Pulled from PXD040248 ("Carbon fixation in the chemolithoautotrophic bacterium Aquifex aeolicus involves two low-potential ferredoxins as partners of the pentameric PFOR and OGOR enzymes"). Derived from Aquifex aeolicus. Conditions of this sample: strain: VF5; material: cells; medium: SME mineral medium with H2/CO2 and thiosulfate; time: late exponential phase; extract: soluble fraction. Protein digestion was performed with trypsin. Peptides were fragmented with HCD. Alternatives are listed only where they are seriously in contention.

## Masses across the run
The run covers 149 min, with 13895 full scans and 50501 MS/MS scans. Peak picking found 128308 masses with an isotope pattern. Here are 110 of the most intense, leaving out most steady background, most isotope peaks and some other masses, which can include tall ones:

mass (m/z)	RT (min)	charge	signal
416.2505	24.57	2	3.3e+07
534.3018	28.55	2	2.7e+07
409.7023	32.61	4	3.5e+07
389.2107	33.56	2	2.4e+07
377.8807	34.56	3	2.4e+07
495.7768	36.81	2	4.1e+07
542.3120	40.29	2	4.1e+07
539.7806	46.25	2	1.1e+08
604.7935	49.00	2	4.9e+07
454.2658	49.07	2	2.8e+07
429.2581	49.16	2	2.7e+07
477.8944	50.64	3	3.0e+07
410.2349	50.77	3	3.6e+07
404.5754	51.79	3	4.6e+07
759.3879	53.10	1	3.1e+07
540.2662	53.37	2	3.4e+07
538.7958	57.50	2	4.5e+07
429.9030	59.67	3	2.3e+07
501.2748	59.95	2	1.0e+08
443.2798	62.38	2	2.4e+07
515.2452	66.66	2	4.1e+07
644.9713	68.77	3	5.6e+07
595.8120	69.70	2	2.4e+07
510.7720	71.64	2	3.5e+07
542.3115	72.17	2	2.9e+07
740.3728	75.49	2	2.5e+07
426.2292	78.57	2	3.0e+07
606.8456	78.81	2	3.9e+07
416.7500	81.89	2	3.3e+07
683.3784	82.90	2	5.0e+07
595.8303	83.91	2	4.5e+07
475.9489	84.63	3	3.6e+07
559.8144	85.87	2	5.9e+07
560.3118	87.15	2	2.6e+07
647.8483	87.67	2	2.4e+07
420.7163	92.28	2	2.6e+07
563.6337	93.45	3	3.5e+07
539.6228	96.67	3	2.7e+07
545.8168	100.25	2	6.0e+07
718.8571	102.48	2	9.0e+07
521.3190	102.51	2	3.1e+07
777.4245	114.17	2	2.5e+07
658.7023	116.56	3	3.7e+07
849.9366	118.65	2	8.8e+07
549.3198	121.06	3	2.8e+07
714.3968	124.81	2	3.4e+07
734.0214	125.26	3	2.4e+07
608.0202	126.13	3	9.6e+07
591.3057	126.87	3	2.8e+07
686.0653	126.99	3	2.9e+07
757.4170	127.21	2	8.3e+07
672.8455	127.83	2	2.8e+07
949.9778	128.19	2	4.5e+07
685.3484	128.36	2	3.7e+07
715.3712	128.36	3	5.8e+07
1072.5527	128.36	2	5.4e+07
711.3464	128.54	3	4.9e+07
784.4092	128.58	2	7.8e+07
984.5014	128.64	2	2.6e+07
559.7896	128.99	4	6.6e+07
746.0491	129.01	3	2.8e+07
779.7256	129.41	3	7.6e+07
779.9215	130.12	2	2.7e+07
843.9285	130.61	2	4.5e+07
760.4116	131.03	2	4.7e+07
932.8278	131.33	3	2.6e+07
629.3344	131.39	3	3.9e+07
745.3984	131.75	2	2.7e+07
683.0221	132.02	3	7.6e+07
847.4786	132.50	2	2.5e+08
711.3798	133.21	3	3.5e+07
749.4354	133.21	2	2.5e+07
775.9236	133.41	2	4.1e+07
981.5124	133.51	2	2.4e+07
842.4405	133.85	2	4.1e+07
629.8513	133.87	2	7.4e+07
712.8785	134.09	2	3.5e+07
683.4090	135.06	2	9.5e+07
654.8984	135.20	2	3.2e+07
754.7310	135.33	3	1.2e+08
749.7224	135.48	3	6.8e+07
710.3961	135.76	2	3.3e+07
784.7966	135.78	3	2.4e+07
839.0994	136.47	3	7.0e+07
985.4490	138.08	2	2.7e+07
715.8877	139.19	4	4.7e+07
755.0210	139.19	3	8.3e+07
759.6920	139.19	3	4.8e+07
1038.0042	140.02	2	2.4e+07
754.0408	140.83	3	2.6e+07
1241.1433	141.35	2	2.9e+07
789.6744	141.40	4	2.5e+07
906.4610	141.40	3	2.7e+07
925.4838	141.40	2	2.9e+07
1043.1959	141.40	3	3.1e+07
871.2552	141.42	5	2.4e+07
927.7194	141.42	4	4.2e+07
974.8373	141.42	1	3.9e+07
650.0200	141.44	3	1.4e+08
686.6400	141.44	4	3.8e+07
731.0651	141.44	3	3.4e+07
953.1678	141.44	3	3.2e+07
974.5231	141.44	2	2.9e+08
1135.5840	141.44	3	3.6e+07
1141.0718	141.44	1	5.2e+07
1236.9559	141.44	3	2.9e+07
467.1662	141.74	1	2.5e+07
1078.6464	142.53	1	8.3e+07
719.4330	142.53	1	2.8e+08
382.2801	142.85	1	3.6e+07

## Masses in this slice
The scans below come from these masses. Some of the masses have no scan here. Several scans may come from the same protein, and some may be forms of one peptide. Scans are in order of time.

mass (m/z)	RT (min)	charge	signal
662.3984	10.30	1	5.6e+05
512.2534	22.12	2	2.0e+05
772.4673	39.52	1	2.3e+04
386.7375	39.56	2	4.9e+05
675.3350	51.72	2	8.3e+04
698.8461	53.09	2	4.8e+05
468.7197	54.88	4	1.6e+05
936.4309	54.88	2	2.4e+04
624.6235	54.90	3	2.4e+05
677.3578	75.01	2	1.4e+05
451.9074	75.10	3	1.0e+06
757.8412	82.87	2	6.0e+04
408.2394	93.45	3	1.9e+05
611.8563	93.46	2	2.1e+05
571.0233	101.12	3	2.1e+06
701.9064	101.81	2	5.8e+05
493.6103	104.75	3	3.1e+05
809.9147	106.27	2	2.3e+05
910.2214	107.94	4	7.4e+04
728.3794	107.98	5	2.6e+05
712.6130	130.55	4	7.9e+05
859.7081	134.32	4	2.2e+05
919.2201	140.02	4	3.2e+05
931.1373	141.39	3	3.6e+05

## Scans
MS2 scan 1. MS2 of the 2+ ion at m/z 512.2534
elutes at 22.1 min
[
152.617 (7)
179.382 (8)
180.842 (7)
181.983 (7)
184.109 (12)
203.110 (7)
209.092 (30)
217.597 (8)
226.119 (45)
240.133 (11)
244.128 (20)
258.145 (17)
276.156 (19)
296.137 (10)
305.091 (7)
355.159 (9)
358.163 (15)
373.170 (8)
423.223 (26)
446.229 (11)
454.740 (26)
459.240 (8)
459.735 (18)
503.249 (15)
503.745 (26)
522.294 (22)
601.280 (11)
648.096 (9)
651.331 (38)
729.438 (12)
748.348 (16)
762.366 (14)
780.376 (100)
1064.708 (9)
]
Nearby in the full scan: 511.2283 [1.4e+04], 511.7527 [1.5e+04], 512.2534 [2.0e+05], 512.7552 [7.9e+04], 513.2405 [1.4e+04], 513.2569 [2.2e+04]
Peptide call: DKEEVFEK - very high, 99%
From: UDP-N-acetylmuramate--L-alanine ligase (murC, O67373)
Ions assigned:
ion	m/z
y2	276.156
y3	423.223
y4	522.294
y5	651.331
y6	780.376
y7²⁺	454.740
b2	244.128
b3	373.170
b5	601.280
b6	748.348
y2-H2O	258.145
y6-H2O	762.366
y7-NH3²⁺	446.229
b2-H2O	226.119
b3-H2O	355.159
p-H2O²⁺	503.249
internal EEV	358.163

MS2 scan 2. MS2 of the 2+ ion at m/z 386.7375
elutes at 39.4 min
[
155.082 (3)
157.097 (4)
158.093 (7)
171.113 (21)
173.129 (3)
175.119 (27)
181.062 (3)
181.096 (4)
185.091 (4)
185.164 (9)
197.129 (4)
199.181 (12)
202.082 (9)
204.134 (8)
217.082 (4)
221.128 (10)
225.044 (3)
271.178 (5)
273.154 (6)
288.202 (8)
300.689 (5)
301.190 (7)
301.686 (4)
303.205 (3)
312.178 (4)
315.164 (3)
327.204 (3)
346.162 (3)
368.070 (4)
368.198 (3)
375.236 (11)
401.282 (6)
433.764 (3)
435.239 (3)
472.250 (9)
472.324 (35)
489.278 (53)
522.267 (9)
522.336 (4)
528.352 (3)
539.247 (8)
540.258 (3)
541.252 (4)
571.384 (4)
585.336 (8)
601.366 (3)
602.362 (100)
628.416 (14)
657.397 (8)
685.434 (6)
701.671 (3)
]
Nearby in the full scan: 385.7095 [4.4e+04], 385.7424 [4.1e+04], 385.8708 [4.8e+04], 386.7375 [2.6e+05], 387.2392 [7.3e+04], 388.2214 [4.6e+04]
Peptide call: AVINSLR - very high, 99%
From: UDP-N-acetylmuramate--L-alanine ligase (murC, O67373)
Ions assigned:
ion	m/z
y1	175.119
y2	288.202
y3	375.236
y4	489.278
y5	602.362
y5²⁺	301.686
b2	171.113
y1-NH3	158.093
y2-NH3	271.178
y4-NH3	472.250
y5-NH3	585.336
internal NS	202.082
internal INS	315.164
internal VIN	327.204

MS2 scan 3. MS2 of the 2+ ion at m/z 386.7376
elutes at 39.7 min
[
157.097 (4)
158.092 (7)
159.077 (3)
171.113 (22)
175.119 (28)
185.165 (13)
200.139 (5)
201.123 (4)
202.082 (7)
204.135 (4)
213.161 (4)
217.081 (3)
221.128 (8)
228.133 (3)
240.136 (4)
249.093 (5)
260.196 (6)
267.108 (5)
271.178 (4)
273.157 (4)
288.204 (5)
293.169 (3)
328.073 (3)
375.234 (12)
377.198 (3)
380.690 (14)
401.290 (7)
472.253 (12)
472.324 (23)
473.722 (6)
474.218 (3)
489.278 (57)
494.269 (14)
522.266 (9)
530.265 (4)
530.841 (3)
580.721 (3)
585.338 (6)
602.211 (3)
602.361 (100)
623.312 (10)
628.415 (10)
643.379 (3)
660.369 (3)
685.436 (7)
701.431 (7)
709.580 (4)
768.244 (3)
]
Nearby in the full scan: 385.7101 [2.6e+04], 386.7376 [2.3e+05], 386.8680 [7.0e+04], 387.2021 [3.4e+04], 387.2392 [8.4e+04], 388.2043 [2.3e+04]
The same precursor as scan 2 and at about the same time. Shared peaks include scan 2's b2, y1, y2, y3, y4 and y5.
Peptide call: AVINSLR - very high, 99%
From: UDP-N-acetylmuramate--L-alanine ligase (murC, O67373)
Ions assigned:
ion	m/z
y1	175.119
y2	288.204
y3	375.234
y4	489.278
y5	602.361
y6	701.431
b2	171.113
y1-NH3	158.092
y2-NH3	271.178
y4-NH3	472.253
y5-NH3	585.338
y5-NH3²⁺	293.169
internal VI-CO	185.165
internal IN-CO	200.139
internal SL	201.123
internal NS	202.082
internal VI	213.161
internal IN	228.133

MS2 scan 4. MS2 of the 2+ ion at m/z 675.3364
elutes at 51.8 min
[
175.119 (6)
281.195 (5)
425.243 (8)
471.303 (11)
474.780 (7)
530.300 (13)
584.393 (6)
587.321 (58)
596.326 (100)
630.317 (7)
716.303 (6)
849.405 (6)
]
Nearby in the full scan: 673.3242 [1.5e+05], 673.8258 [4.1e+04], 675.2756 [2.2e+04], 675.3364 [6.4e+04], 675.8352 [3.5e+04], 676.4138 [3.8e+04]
Peptide call: no peptide assigned

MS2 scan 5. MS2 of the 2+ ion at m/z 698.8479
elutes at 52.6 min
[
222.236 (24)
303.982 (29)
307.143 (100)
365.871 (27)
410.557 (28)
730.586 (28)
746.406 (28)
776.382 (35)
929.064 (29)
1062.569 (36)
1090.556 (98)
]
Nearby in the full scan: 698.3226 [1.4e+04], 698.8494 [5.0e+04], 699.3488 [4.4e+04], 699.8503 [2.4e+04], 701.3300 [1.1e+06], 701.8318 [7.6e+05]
Peptide call: REDVYITNVC[+57.0215]K - low, 60%
From: Type-4 uracil-DNA glycosylase (dplF, O67598), if the peptide is right
Ions assigned:
ion	m/z
y2	307.143
b6	776.382
b9	1090.556

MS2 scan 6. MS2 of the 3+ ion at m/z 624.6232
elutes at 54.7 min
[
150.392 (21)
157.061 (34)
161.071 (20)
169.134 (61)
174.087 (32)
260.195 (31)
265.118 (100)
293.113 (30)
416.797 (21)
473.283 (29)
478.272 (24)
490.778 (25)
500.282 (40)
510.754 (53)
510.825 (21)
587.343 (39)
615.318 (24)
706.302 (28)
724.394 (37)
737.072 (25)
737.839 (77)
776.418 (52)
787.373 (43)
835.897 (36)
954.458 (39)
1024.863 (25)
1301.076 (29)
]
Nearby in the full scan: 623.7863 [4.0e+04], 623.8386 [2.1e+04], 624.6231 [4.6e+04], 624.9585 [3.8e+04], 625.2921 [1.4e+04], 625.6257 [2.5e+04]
Peptide call: NSPVYDDYGHHPTEIK - high, 90%
From: UDP-N-acetylmuramate--L-alanine ligase (murC, O67373)
Ions assigned:
ion	m/z
y2	260.195
y5	587.343
y6	724.394
y12²⁺	737.839
y13²⁺	787.373
y14²⁺	835.897
a2	174.087

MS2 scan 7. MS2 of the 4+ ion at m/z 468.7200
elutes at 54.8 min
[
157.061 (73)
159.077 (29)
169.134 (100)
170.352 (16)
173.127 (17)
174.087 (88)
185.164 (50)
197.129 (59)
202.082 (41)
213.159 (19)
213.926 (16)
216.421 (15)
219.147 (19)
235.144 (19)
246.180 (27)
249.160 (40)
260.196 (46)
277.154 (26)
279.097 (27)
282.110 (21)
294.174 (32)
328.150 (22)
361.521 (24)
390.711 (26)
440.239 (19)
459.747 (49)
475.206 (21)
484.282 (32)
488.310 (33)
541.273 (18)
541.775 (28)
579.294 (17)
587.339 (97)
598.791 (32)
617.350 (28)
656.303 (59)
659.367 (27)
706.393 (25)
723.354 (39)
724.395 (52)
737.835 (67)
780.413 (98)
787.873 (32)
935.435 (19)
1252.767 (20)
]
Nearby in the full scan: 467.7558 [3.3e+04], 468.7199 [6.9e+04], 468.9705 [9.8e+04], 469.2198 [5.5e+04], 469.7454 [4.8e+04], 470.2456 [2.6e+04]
The same neutral mass as scan 6, in a different charge state and at about the same time. Shared peaks include that scan's y2, y5, y6 and y12²⁺.
Peptide call: NSPVYDDYGHHPTEIK - very high, 99%
From: UDP-N-acetylmuramate--L-alanine ligase (murC, O67373)
Ions assigned:
ion	m/z
y2	260.196
y5	587.339
y5²⁺	294.174
y6	724.395
y8²⁺	459.747
y9²⁺	541.273
y10²⁺	598.791
y11²⁺	656.303
y12²⁺	737.835
b2	202.082
y6-H2O	706.393
b3-NH3	282.110
a2	174.087
internal PTE	328.150

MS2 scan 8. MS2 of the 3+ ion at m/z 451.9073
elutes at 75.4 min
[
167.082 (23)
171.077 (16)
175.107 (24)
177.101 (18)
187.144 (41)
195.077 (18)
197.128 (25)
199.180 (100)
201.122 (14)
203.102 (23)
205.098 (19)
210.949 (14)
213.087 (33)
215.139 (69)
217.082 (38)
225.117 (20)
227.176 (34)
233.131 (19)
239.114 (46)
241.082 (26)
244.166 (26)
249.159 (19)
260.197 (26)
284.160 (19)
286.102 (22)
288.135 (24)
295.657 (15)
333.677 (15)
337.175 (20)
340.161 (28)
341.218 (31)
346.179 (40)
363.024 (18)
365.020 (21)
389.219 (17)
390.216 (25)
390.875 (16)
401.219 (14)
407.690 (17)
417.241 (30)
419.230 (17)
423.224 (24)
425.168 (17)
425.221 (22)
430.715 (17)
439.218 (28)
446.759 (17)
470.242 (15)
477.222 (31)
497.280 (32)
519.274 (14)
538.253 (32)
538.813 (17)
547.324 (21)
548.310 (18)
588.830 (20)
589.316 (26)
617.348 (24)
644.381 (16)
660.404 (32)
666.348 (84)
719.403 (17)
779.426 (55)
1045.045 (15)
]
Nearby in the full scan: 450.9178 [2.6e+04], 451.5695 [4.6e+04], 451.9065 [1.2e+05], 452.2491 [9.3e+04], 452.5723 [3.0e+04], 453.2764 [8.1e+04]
Peptide call: EETTIIKDFEK with an M+1 precursor - high, 90%
From: Type-4 uracil-DNA glycosylase (dplF, O67598)
Ions assigned:
ion	m/z
y3	423.224
y4	538.253
y5	666.348
y5²⁺	333.677
y6	779.426
y6²⁺	390.216
y7²⁺	446.759
y8²⁺	497.280
y9-H2O²⁺	538.813
b2-H2O	241.082

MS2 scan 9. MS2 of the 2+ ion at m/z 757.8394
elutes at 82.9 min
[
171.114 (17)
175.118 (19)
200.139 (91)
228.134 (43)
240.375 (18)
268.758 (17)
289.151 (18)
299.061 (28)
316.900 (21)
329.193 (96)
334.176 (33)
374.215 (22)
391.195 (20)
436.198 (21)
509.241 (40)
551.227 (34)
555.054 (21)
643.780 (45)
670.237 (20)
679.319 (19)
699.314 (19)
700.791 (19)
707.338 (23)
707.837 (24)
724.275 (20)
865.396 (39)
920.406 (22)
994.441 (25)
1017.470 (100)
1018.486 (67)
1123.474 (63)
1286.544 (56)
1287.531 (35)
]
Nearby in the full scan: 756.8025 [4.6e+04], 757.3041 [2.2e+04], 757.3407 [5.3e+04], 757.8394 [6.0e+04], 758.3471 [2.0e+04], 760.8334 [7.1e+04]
Peptide call: NLYEEWKDC[+57.0215]TR with an M+1 precursor - very high, 99%
From: Type-4 uracil-DNA glycosylase (dplF, O67598)
Ions assigned:
ion	m/z
y1	175.118
y3	436.198
y4	551.227
y5	679.319
y6	865.396
y7	994.441
y8	1123.474
y9	1286.544
y9²⁺	643.780
b2	228.134
b3	391.195
a2	200.139

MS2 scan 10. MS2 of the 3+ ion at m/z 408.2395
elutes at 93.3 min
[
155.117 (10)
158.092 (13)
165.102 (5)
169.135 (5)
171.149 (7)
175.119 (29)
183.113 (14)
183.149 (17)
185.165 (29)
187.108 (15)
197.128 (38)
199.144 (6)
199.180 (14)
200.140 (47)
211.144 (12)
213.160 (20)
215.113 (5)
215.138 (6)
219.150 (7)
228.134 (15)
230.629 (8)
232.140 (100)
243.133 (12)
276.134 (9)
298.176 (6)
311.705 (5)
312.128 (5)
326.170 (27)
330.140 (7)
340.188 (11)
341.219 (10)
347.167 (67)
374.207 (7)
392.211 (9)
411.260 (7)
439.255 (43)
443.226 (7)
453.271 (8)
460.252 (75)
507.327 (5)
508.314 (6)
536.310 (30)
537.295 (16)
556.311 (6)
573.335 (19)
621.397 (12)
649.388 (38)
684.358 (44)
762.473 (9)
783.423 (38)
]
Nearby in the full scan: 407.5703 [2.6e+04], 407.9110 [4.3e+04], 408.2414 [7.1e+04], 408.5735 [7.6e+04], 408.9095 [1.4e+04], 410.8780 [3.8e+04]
Peptide call: NLLVVFQPHR - very high, 99%
From: UDP-N-acetylmuramate--L-alanine ligase (murC, O67373)
Ions assigned:
ion	m/z
y1	175.119
y4	537.295
y5	684.358
y6	783.423
b2	228.134
b3	341.219
y1-NH3	158.092
a2	200.140

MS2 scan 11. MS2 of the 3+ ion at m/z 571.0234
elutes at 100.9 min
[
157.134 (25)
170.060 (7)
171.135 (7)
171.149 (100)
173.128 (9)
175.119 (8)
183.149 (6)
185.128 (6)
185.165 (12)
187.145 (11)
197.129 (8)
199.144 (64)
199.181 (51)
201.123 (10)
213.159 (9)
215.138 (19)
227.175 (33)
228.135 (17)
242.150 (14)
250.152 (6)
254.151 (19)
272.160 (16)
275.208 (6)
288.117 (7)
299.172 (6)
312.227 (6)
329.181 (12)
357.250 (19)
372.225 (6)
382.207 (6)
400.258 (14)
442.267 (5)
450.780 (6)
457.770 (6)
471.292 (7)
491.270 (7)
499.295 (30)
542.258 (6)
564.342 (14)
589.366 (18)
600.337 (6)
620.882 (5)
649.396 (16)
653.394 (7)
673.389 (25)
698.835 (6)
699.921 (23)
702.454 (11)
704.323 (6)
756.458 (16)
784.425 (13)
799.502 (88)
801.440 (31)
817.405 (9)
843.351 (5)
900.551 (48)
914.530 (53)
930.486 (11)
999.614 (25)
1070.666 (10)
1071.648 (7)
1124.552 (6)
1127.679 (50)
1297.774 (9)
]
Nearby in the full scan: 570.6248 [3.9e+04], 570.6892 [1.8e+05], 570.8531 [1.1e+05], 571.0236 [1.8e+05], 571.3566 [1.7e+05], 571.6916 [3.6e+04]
Peptide call: VVITGIGAVTPLGTGVKK with an M+1 precursor - high, 90%
From: 3-oxoacyl-[acyl-carrier-protein] synthase 2 (fabF, O67612)
Ions assigned:
ion	m/z
y2	275.208
y6	589.366
y7	702.454
y8	799.502
y8²⁺	400.258
y9	900.551
y9²⁺	450.780
y10	999.614
y11	1070.666
y12	1127.679
y12²⁺	564.342
y13²⁺	620.882
y14	1297.774
y14²⁺	649.396
y15²⁺	699.921
y16²⁺	756.458
b2	199.144
b3	312.227
y3-NH3	357.250
y9-NH3²⁺	442.267
a2	171.149
internal VT-CO	173.128
internal VI-CO	185.165
internal IT-CO	187.145
internal IT-H2O	197.129
internal VT	201.123
internal VI	213.159
internal IT	215.138
internal GIG	228.135
internal IGA	242.150
internal ITG-H2O	254.151
internal ITG	272.160
internal GIGA	299.172
internal TGIG	329.181

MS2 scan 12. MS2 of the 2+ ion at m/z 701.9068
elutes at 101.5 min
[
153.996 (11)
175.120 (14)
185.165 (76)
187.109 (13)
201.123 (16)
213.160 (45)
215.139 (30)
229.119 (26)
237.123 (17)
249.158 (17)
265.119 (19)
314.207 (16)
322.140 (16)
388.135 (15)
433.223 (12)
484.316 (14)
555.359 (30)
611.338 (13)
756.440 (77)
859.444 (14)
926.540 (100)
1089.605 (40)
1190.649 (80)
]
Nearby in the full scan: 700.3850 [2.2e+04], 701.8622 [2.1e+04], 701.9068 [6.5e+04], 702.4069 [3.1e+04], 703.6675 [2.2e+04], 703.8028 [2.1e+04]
Peptide call: VITYGINSPALVR - very high, 99%
From: UDP-N-acetylmuramate--L-alanine ligase (murC, O67373)
Ions assigned:
ion	m/z
y1	175.120
y5	555.359
y7	756.440
y9	926.540
y10	1089.605
y11	1190.649
b2	213.160
b3	314.207
a2	185.165
internal IT	215.139
internal TY-CO	237.123
internal TY	265.119
internal TYG	322.140

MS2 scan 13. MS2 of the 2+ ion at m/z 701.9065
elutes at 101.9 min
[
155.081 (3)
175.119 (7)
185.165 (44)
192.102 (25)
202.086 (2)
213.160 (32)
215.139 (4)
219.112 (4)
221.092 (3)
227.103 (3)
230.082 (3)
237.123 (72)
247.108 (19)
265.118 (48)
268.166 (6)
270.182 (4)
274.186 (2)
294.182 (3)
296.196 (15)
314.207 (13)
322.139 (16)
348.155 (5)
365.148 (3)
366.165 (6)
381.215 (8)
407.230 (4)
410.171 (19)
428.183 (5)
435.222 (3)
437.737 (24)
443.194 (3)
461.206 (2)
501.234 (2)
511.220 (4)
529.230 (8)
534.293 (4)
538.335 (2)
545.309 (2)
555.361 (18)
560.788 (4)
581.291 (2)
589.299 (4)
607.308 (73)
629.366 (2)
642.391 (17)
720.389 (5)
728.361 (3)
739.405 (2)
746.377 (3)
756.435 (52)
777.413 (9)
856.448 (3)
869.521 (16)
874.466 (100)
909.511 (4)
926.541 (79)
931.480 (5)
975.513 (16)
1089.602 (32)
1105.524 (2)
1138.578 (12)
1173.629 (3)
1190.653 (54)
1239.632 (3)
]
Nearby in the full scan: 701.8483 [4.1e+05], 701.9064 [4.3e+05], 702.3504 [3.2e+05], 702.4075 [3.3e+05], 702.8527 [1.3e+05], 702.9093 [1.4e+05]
The same precursor as scan 12 and at about the same time. The peaks in common include scan 12's b2, b3, y1, y5, y7, y9, y10 and y11.
Peptide call: VITYGINSPALVR - very high, 99%
From: UDP-N-acetylmuramate--L-alanine ligase (murC, O67373)
Ions assigned:
ion	m/z
y1	175.119
y2	274.186
y5	555.361
y6	642.391
y7	756.435
y8	869.521
y9	926.541
y10	1089.602
y10²⁺	545.309
y11	1190.653
b2	213.160
b3	314.207
b5	534.293
y5-NH3	538.335
y7-NH3	739.405
y9-NH3	909.511
y11-NH3	1173.629
b3-H2O	296.196
b6-H2O	629.366
a2	185.165
internal IT	215.139
internal YG	221.092
internal TYG	322.139
internal ITYG	435.222
Likely co-fragmented peptide: YTYTPGIPESFK, 2+, precursor 701.85. Ions: b2 265.118, y2 294.182, y3 381.215, b3 428.183, b4 529.230, y5 607.308, y6 720.389, y7 777.413, y8 874.466, y9 975.513, y10 1138.578, y11 1239.632

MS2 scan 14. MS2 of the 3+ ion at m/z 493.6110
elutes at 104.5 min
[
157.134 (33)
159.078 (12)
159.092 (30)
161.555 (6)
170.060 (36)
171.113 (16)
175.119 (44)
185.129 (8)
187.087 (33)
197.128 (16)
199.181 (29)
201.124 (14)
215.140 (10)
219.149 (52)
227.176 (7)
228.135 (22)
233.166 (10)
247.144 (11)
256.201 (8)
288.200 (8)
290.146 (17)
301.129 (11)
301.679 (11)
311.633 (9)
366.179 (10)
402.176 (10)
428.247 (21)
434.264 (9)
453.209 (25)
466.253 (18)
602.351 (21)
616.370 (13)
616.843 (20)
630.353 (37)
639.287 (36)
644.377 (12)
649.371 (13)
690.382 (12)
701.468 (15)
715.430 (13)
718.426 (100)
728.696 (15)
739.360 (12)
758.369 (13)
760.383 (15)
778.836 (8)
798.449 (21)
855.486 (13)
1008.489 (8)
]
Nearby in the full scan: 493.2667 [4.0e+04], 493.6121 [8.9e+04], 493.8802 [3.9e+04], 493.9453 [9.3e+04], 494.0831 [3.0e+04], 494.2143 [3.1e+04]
Peptide call: VFLTYHPAYVLR - very high, 98%
From: Type-4 uracil-DNA glycosylase (dplF, O67598)
Ions assigned:
ion	m/z
y1	175.119
y2	288.200
y6	718.426
y7	855.486
y7²⁺	428.247
y10²⁺	616.843
y11²⁺	690.382
b2	247.144
a2	219.149
internal TYH	402.176

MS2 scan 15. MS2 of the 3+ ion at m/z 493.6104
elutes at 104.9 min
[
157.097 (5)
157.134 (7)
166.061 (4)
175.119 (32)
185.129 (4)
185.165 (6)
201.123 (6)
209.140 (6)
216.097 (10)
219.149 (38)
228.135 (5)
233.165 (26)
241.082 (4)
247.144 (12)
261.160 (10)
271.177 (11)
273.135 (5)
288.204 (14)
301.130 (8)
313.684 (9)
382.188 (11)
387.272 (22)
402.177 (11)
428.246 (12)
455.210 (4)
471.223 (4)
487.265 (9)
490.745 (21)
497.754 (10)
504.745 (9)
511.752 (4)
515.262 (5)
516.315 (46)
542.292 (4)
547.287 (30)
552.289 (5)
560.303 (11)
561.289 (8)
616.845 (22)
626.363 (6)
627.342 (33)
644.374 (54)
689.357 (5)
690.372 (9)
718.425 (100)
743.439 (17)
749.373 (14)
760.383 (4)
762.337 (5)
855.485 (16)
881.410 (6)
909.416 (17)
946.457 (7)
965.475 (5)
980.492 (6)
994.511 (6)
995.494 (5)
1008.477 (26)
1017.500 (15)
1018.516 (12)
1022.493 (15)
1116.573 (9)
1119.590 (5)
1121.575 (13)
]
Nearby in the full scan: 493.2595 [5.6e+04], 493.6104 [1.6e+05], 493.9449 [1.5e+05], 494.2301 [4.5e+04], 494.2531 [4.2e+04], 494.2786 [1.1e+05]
Same precursor as scan 14 and at about the same time. Shared peaks include scan 14's b2, y1, y2, y6, y7, y7²⁺, y10²⁺ and y11²⁺.
Peptide call: VFLTYHPAYVLR - very high, 99%
From: Type-4 uracil-DNA glycosylase (dplF, O67598)
Ions assigned:
ion	m/z
y1	175.119
y2	288.204
y3	387.272
y6	718.425
y7	855.485
y7²⁺	428.246
y9	1119.590
y9²⁺	560.303
y10²⁺	616.845
y11²⁺	690.372
b2	247.144
y2-NH3	271.177
a2	219.149
internal TYH	402.177
internal LTYH	515.262

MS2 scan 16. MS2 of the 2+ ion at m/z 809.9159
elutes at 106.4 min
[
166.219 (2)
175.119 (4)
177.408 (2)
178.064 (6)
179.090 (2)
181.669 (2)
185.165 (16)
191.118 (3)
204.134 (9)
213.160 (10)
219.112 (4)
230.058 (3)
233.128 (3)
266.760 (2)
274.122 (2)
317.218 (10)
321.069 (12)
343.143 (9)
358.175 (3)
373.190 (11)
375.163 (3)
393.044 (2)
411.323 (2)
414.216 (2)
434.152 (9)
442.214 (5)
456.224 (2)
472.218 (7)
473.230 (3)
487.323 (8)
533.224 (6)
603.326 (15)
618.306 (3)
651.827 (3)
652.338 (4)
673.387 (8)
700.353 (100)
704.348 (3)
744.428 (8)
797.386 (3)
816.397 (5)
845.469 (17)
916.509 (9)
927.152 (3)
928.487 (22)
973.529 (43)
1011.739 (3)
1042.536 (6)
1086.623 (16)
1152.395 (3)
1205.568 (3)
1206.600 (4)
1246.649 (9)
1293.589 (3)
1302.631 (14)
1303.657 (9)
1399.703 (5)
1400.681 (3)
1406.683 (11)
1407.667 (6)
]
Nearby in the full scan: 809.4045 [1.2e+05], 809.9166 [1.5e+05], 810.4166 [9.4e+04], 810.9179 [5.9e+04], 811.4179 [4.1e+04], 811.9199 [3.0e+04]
Peptide call: VIC[+57.0215]C[+57.0215]LGATAGEGILGK - very high, 99%
From: Type-4 uracil-DNA glycosylase (dplF, O67598)
Ions assigned:
ion	m/z
y2	204.134
y3	317.218
y5	487.323
y7	673.387
y8	744.428
y9	845.469
y10	916.509
y11	973.529
y12	1086.623
y13	1246.649
y14	1406.683
b2	213.160
b3	373.190
b4	533.224
b13	1302.631
a2	185.165
internal IC[+57.0215]	274.122
internal C[+57.0215]C[+57.0215]	321.069
internal IC[+57.0215]C[+57.0215]	434.152
Likely co-fragmented peptide: AFPPYNPEVPPAYR, 2+, precursor 809.41. Ions: y1 175.119, b2 219.112, y5 603.326, y8 928.487, y9 1042.536, y12 1399.703

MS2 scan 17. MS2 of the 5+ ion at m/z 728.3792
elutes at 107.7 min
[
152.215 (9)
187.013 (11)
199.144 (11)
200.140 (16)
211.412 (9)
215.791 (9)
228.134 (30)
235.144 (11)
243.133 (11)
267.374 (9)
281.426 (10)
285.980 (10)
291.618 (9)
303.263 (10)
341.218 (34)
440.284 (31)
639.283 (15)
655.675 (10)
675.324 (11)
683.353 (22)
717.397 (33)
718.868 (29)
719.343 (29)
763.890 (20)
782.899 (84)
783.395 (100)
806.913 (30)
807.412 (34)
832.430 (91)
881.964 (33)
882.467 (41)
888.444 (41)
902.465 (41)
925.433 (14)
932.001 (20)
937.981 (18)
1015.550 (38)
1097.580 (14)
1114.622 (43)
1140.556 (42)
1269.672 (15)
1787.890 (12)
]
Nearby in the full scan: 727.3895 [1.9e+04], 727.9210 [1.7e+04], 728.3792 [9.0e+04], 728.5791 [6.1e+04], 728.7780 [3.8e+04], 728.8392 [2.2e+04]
Peptide call: IYIGHRPENLGDAQVVVYSSAVKPDNPEIQEAK with an M+1 precursor - high, 90%
From: UDP-N-acetylmuramate--L-alanine ligase (murC, O67373)
Ions assigned:
ion	m/z
y10	1140.556
y15²⁺	806.913
y16²⁺	888.444
y17²⁺	937.981
b12²⁺	683.353
b13²⁺	718.868
b14²⁺	782.899
b15²⁺	832.430
b16²⁺	881.964
b30³⁺	1097.580
y2-H2O	200.140
b14²⁺ isotope	783.395
y15²⁺ isotope	807.412
b16²⁺ isotope	882.467

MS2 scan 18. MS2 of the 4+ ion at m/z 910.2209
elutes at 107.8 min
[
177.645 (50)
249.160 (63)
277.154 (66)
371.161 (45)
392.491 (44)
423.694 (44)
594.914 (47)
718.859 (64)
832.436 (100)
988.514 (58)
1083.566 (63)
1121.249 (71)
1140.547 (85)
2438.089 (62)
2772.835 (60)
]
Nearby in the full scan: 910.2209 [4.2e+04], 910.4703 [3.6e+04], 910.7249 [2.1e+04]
Peptide call: IYIGHRPENLGDAQVVVYSSAVKPDNPEIQEAK with an M+1 precursor - low, 60%
From: UDP-N-acetylmuramate--L-alanine ligase (murC, O67373), if the peptide is right
Ions assigned:
ion	m/z
y10	1140.547
b2	277.154
b13²⁺	718.859
b15²⁺	832.436
a2	249.160

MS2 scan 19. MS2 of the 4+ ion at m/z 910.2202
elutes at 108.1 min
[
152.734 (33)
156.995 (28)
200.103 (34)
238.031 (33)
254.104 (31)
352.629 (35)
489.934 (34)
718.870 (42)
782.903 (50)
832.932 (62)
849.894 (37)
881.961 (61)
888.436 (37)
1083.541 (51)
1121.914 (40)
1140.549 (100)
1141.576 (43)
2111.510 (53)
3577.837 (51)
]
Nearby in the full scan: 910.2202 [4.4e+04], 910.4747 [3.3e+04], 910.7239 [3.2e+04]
Peptide call: IYIGHRPENLGDAQVVVYSSAVKPDNPEIQEAK with an M+1 precursor - low, 60%
From: UDP-N-acetylmuramate--L-alanine ligase (murC, O67373), if the peptide is right
Ions assigned:
ion	m/z
y10	1140.549
y16²⁺	888.436
b13²⁺	718.870
b14²⁺	782.903
b16²⁺	881.961

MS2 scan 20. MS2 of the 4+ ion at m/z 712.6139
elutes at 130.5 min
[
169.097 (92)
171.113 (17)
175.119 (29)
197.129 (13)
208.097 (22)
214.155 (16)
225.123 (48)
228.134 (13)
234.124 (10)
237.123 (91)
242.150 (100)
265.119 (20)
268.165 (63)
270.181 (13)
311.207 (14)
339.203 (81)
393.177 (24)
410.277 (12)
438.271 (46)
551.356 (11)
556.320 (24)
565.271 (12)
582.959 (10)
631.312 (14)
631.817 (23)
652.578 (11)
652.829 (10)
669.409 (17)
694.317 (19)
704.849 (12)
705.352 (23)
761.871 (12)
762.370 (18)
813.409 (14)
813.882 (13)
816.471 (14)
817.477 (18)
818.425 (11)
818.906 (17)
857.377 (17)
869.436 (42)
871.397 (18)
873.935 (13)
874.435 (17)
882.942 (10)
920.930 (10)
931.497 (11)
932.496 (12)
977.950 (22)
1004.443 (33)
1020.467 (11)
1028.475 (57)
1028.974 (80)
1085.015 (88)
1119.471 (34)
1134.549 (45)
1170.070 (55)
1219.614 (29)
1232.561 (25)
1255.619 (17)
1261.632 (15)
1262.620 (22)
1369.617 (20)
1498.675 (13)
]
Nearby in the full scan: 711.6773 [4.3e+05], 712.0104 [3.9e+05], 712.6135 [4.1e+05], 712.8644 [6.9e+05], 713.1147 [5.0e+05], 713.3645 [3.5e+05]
Peptide call: LQPAVAVITNVDKEHLDFYENFER - very high, 99%
From: UDP-N-acetylmuramate--L-alanine ligase (murC, O67373)
Ions assigned:
ion	m/z
y1	175.119
y4	565.271
y5	694.317
y6	857.377
y7	1004.443
y8	1119.471
y9	1232.561
y10	1369.617
y11	1498.675
y12²⁺	813.882
y13²⁺	871.397
y14²⁺	920.930
y15²⁺	977.950
y16²⁺	1028.475
y17²⁺	1085.015
y18²⁺	1134.549
y19²⁺	1170.070
y20²⁺	1219.614
y20³⁺	813.409
y22³⁺	869.436
b2	242.150
b3	339.203
b2-NH3	225.123
a2	214.155
a3	311.207
internal PA	169.097
internal AV	171.113
internal PAV	268.165
internal VAV	270.181
internal PAVAV	438.271
internal PAVAVI	551.356
y16²⁺ isotope	1028.974

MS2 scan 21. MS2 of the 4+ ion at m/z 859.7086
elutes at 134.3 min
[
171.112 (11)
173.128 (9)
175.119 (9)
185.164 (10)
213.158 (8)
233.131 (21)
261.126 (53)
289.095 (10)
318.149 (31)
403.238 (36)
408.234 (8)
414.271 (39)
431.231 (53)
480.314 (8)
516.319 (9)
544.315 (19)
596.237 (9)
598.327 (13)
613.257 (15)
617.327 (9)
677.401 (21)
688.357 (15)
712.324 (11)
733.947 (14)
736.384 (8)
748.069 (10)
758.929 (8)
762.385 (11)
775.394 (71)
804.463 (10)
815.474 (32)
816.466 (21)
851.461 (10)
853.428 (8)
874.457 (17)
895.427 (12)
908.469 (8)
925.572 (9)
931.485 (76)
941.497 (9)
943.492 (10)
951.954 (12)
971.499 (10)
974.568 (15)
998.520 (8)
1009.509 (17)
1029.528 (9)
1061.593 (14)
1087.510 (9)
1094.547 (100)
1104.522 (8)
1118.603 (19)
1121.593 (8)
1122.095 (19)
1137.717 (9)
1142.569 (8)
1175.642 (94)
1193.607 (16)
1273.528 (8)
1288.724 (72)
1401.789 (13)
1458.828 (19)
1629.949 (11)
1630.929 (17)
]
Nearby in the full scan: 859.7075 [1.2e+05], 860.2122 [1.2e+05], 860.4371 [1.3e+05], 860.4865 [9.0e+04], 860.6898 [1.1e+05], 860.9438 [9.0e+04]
Peptide call: VLKDIDKLIVTDIYPASENNVYGVSAEELAR with an M+1 precursor - high, 85%
From: UDP-N-acetylmuramate--L-alanine ligase (murC, O67373)
Ions assigned:
ion	m/z
y1	175.119
y5	617.327
y6	688.357
y7	775.394
y8	874.457
y9	931.485
y10	1094.547
y11	1193.607
b2	213.158
b8	925.572
b10	1137.717
b12²⁺	677.401
b13²⁺	733.947
b14	1629.949
b14²⁺	815.474
b20²⁺	1121.593
b20³⁺	748.069
a2	185.164
internal PASENN	613.257
b20²⁺ isotope	1122.095

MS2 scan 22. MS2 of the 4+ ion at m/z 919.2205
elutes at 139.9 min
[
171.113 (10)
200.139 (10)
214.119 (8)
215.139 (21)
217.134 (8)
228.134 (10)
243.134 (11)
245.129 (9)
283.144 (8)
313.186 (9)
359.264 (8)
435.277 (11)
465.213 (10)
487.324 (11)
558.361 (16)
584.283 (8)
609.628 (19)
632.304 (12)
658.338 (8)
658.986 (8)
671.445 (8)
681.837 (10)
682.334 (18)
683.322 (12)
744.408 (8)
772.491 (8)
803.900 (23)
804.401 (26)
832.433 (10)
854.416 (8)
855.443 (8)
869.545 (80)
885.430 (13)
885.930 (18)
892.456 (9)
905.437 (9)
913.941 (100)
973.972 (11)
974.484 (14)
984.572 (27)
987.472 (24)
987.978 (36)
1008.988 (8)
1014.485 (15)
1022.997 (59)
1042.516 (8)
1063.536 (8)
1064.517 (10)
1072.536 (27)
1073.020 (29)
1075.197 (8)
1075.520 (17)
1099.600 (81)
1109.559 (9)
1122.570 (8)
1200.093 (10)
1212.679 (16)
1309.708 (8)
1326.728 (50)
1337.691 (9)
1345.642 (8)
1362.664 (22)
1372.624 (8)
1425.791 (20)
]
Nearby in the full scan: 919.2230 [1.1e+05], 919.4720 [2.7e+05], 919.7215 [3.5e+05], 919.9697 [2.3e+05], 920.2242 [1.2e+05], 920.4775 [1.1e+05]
Peptide call: VKEAFEQFM[+57.0215]NSVPFYGFAVVNLDDPTLAQLVK - very low, 30%
From: UDP-N-acetylmuramate--L-alanine ligase (murC, O67373), if the peptide is right
Ions assigned:
ion	m/z
y3	359.264
y4	487.324
y5	558.361
y6	671.445
y7	772.491
y8	869.545
y8²⁺	435.277
y9	984.572
y10	1099.600
y11	1212.679
y12	1326.728
y13	1425.791
b9²⁺	584.283
b18²⁺	1075.520
b23²⁺	1345.642
y12-NH3	1309.708
b10-H2O²⁺	632.304
internal VVN	313.186
internal PFYG	465.213
internal PFYGFA	683.322

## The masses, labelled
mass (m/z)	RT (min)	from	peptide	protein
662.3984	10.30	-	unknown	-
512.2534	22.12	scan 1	DKEEVFEK	murC
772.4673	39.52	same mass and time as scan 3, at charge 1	AVINSLR	murC
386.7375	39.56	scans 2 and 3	AVINSLR	murC
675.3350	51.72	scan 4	unknown	-
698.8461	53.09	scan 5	REDVYITNVC[+57.0215]K (uncertain)	dplF, if the peptide is right
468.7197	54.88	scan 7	NSPVYDDYGHHPTEIK	murC
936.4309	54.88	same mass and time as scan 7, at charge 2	NSPVYDDYGHHPTEIK	murC
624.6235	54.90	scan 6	NSPVYDDYGHHPTEIK	murC
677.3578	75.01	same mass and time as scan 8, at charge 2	EETTIIKDFEK with an M+1 precursor	dplF
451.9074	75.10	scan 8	EETTIIKDFEK with an M+1 precursor	dplF
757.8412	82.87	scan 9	NLYEEWKDC[+57.0215]TR with an M+1 precursor	dplF
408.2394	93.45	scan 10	NLLVVFQPHR	murC
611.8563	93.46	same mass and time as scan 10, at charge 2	NLLVVFQPHR	murC
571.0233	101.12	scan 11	VVITGIGAVTPLGTGVKK with an M+1 precursor	fabF
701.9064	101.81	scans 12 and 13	VITYGINSPALVR	murC
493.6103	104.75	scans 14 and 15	VFLTYHPAYVLR	dplF
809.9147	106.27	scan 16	VIC[+57.0215]C[+57.0215]LGATAGEGILGK	dplF
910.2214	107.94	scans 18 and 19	IYIGHRPENLGDAQVVVYSSAVKPDNPEIQEAK with an M+1 precursor (uncertain)	murC, if the peptide is right
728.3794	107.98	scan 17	IYIGHRPENLGDAQVVVYSSAVKPDNPEIQEAK with an M+1 precursor	murC
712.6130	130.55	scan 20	LQPAVAVITNVDKEHLDFYENFER	murC
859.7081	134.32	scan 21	VLKDIDKLIVTDIYPASENNVYGVSAEELAR with an M+1 precursor	murC
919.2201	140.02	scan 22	VKEAFEQFM[+57.0215]NSVPFYGFAVVNLDDPTLAQLVK (only a guess)	murC, if the peptide is right
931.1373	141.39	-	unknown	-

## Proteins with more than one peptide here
- Scans 1, 2, 3, 6, 7, 10, 12, 13, 17, 20 and 21: 8 peptides of UDP-N-acetylmuramate--L-alanine ligase (murC, O67373). These scans cover residues 54-86, 172-195, 233-245, 322-344, 351-360, 374-404 and 413-420 of its 454 residues. Scans 18, 19 and 22 may belong here too.
- Scans 8, 9, 14, 15 and 16: 4 peptides of Type-4 uracil-DNA glycosylase (dplF, O67598). These scans cover residues 14-24, 125-140, 162-173 and 177-187 of its 195 residues. Scan 5 may belong here too.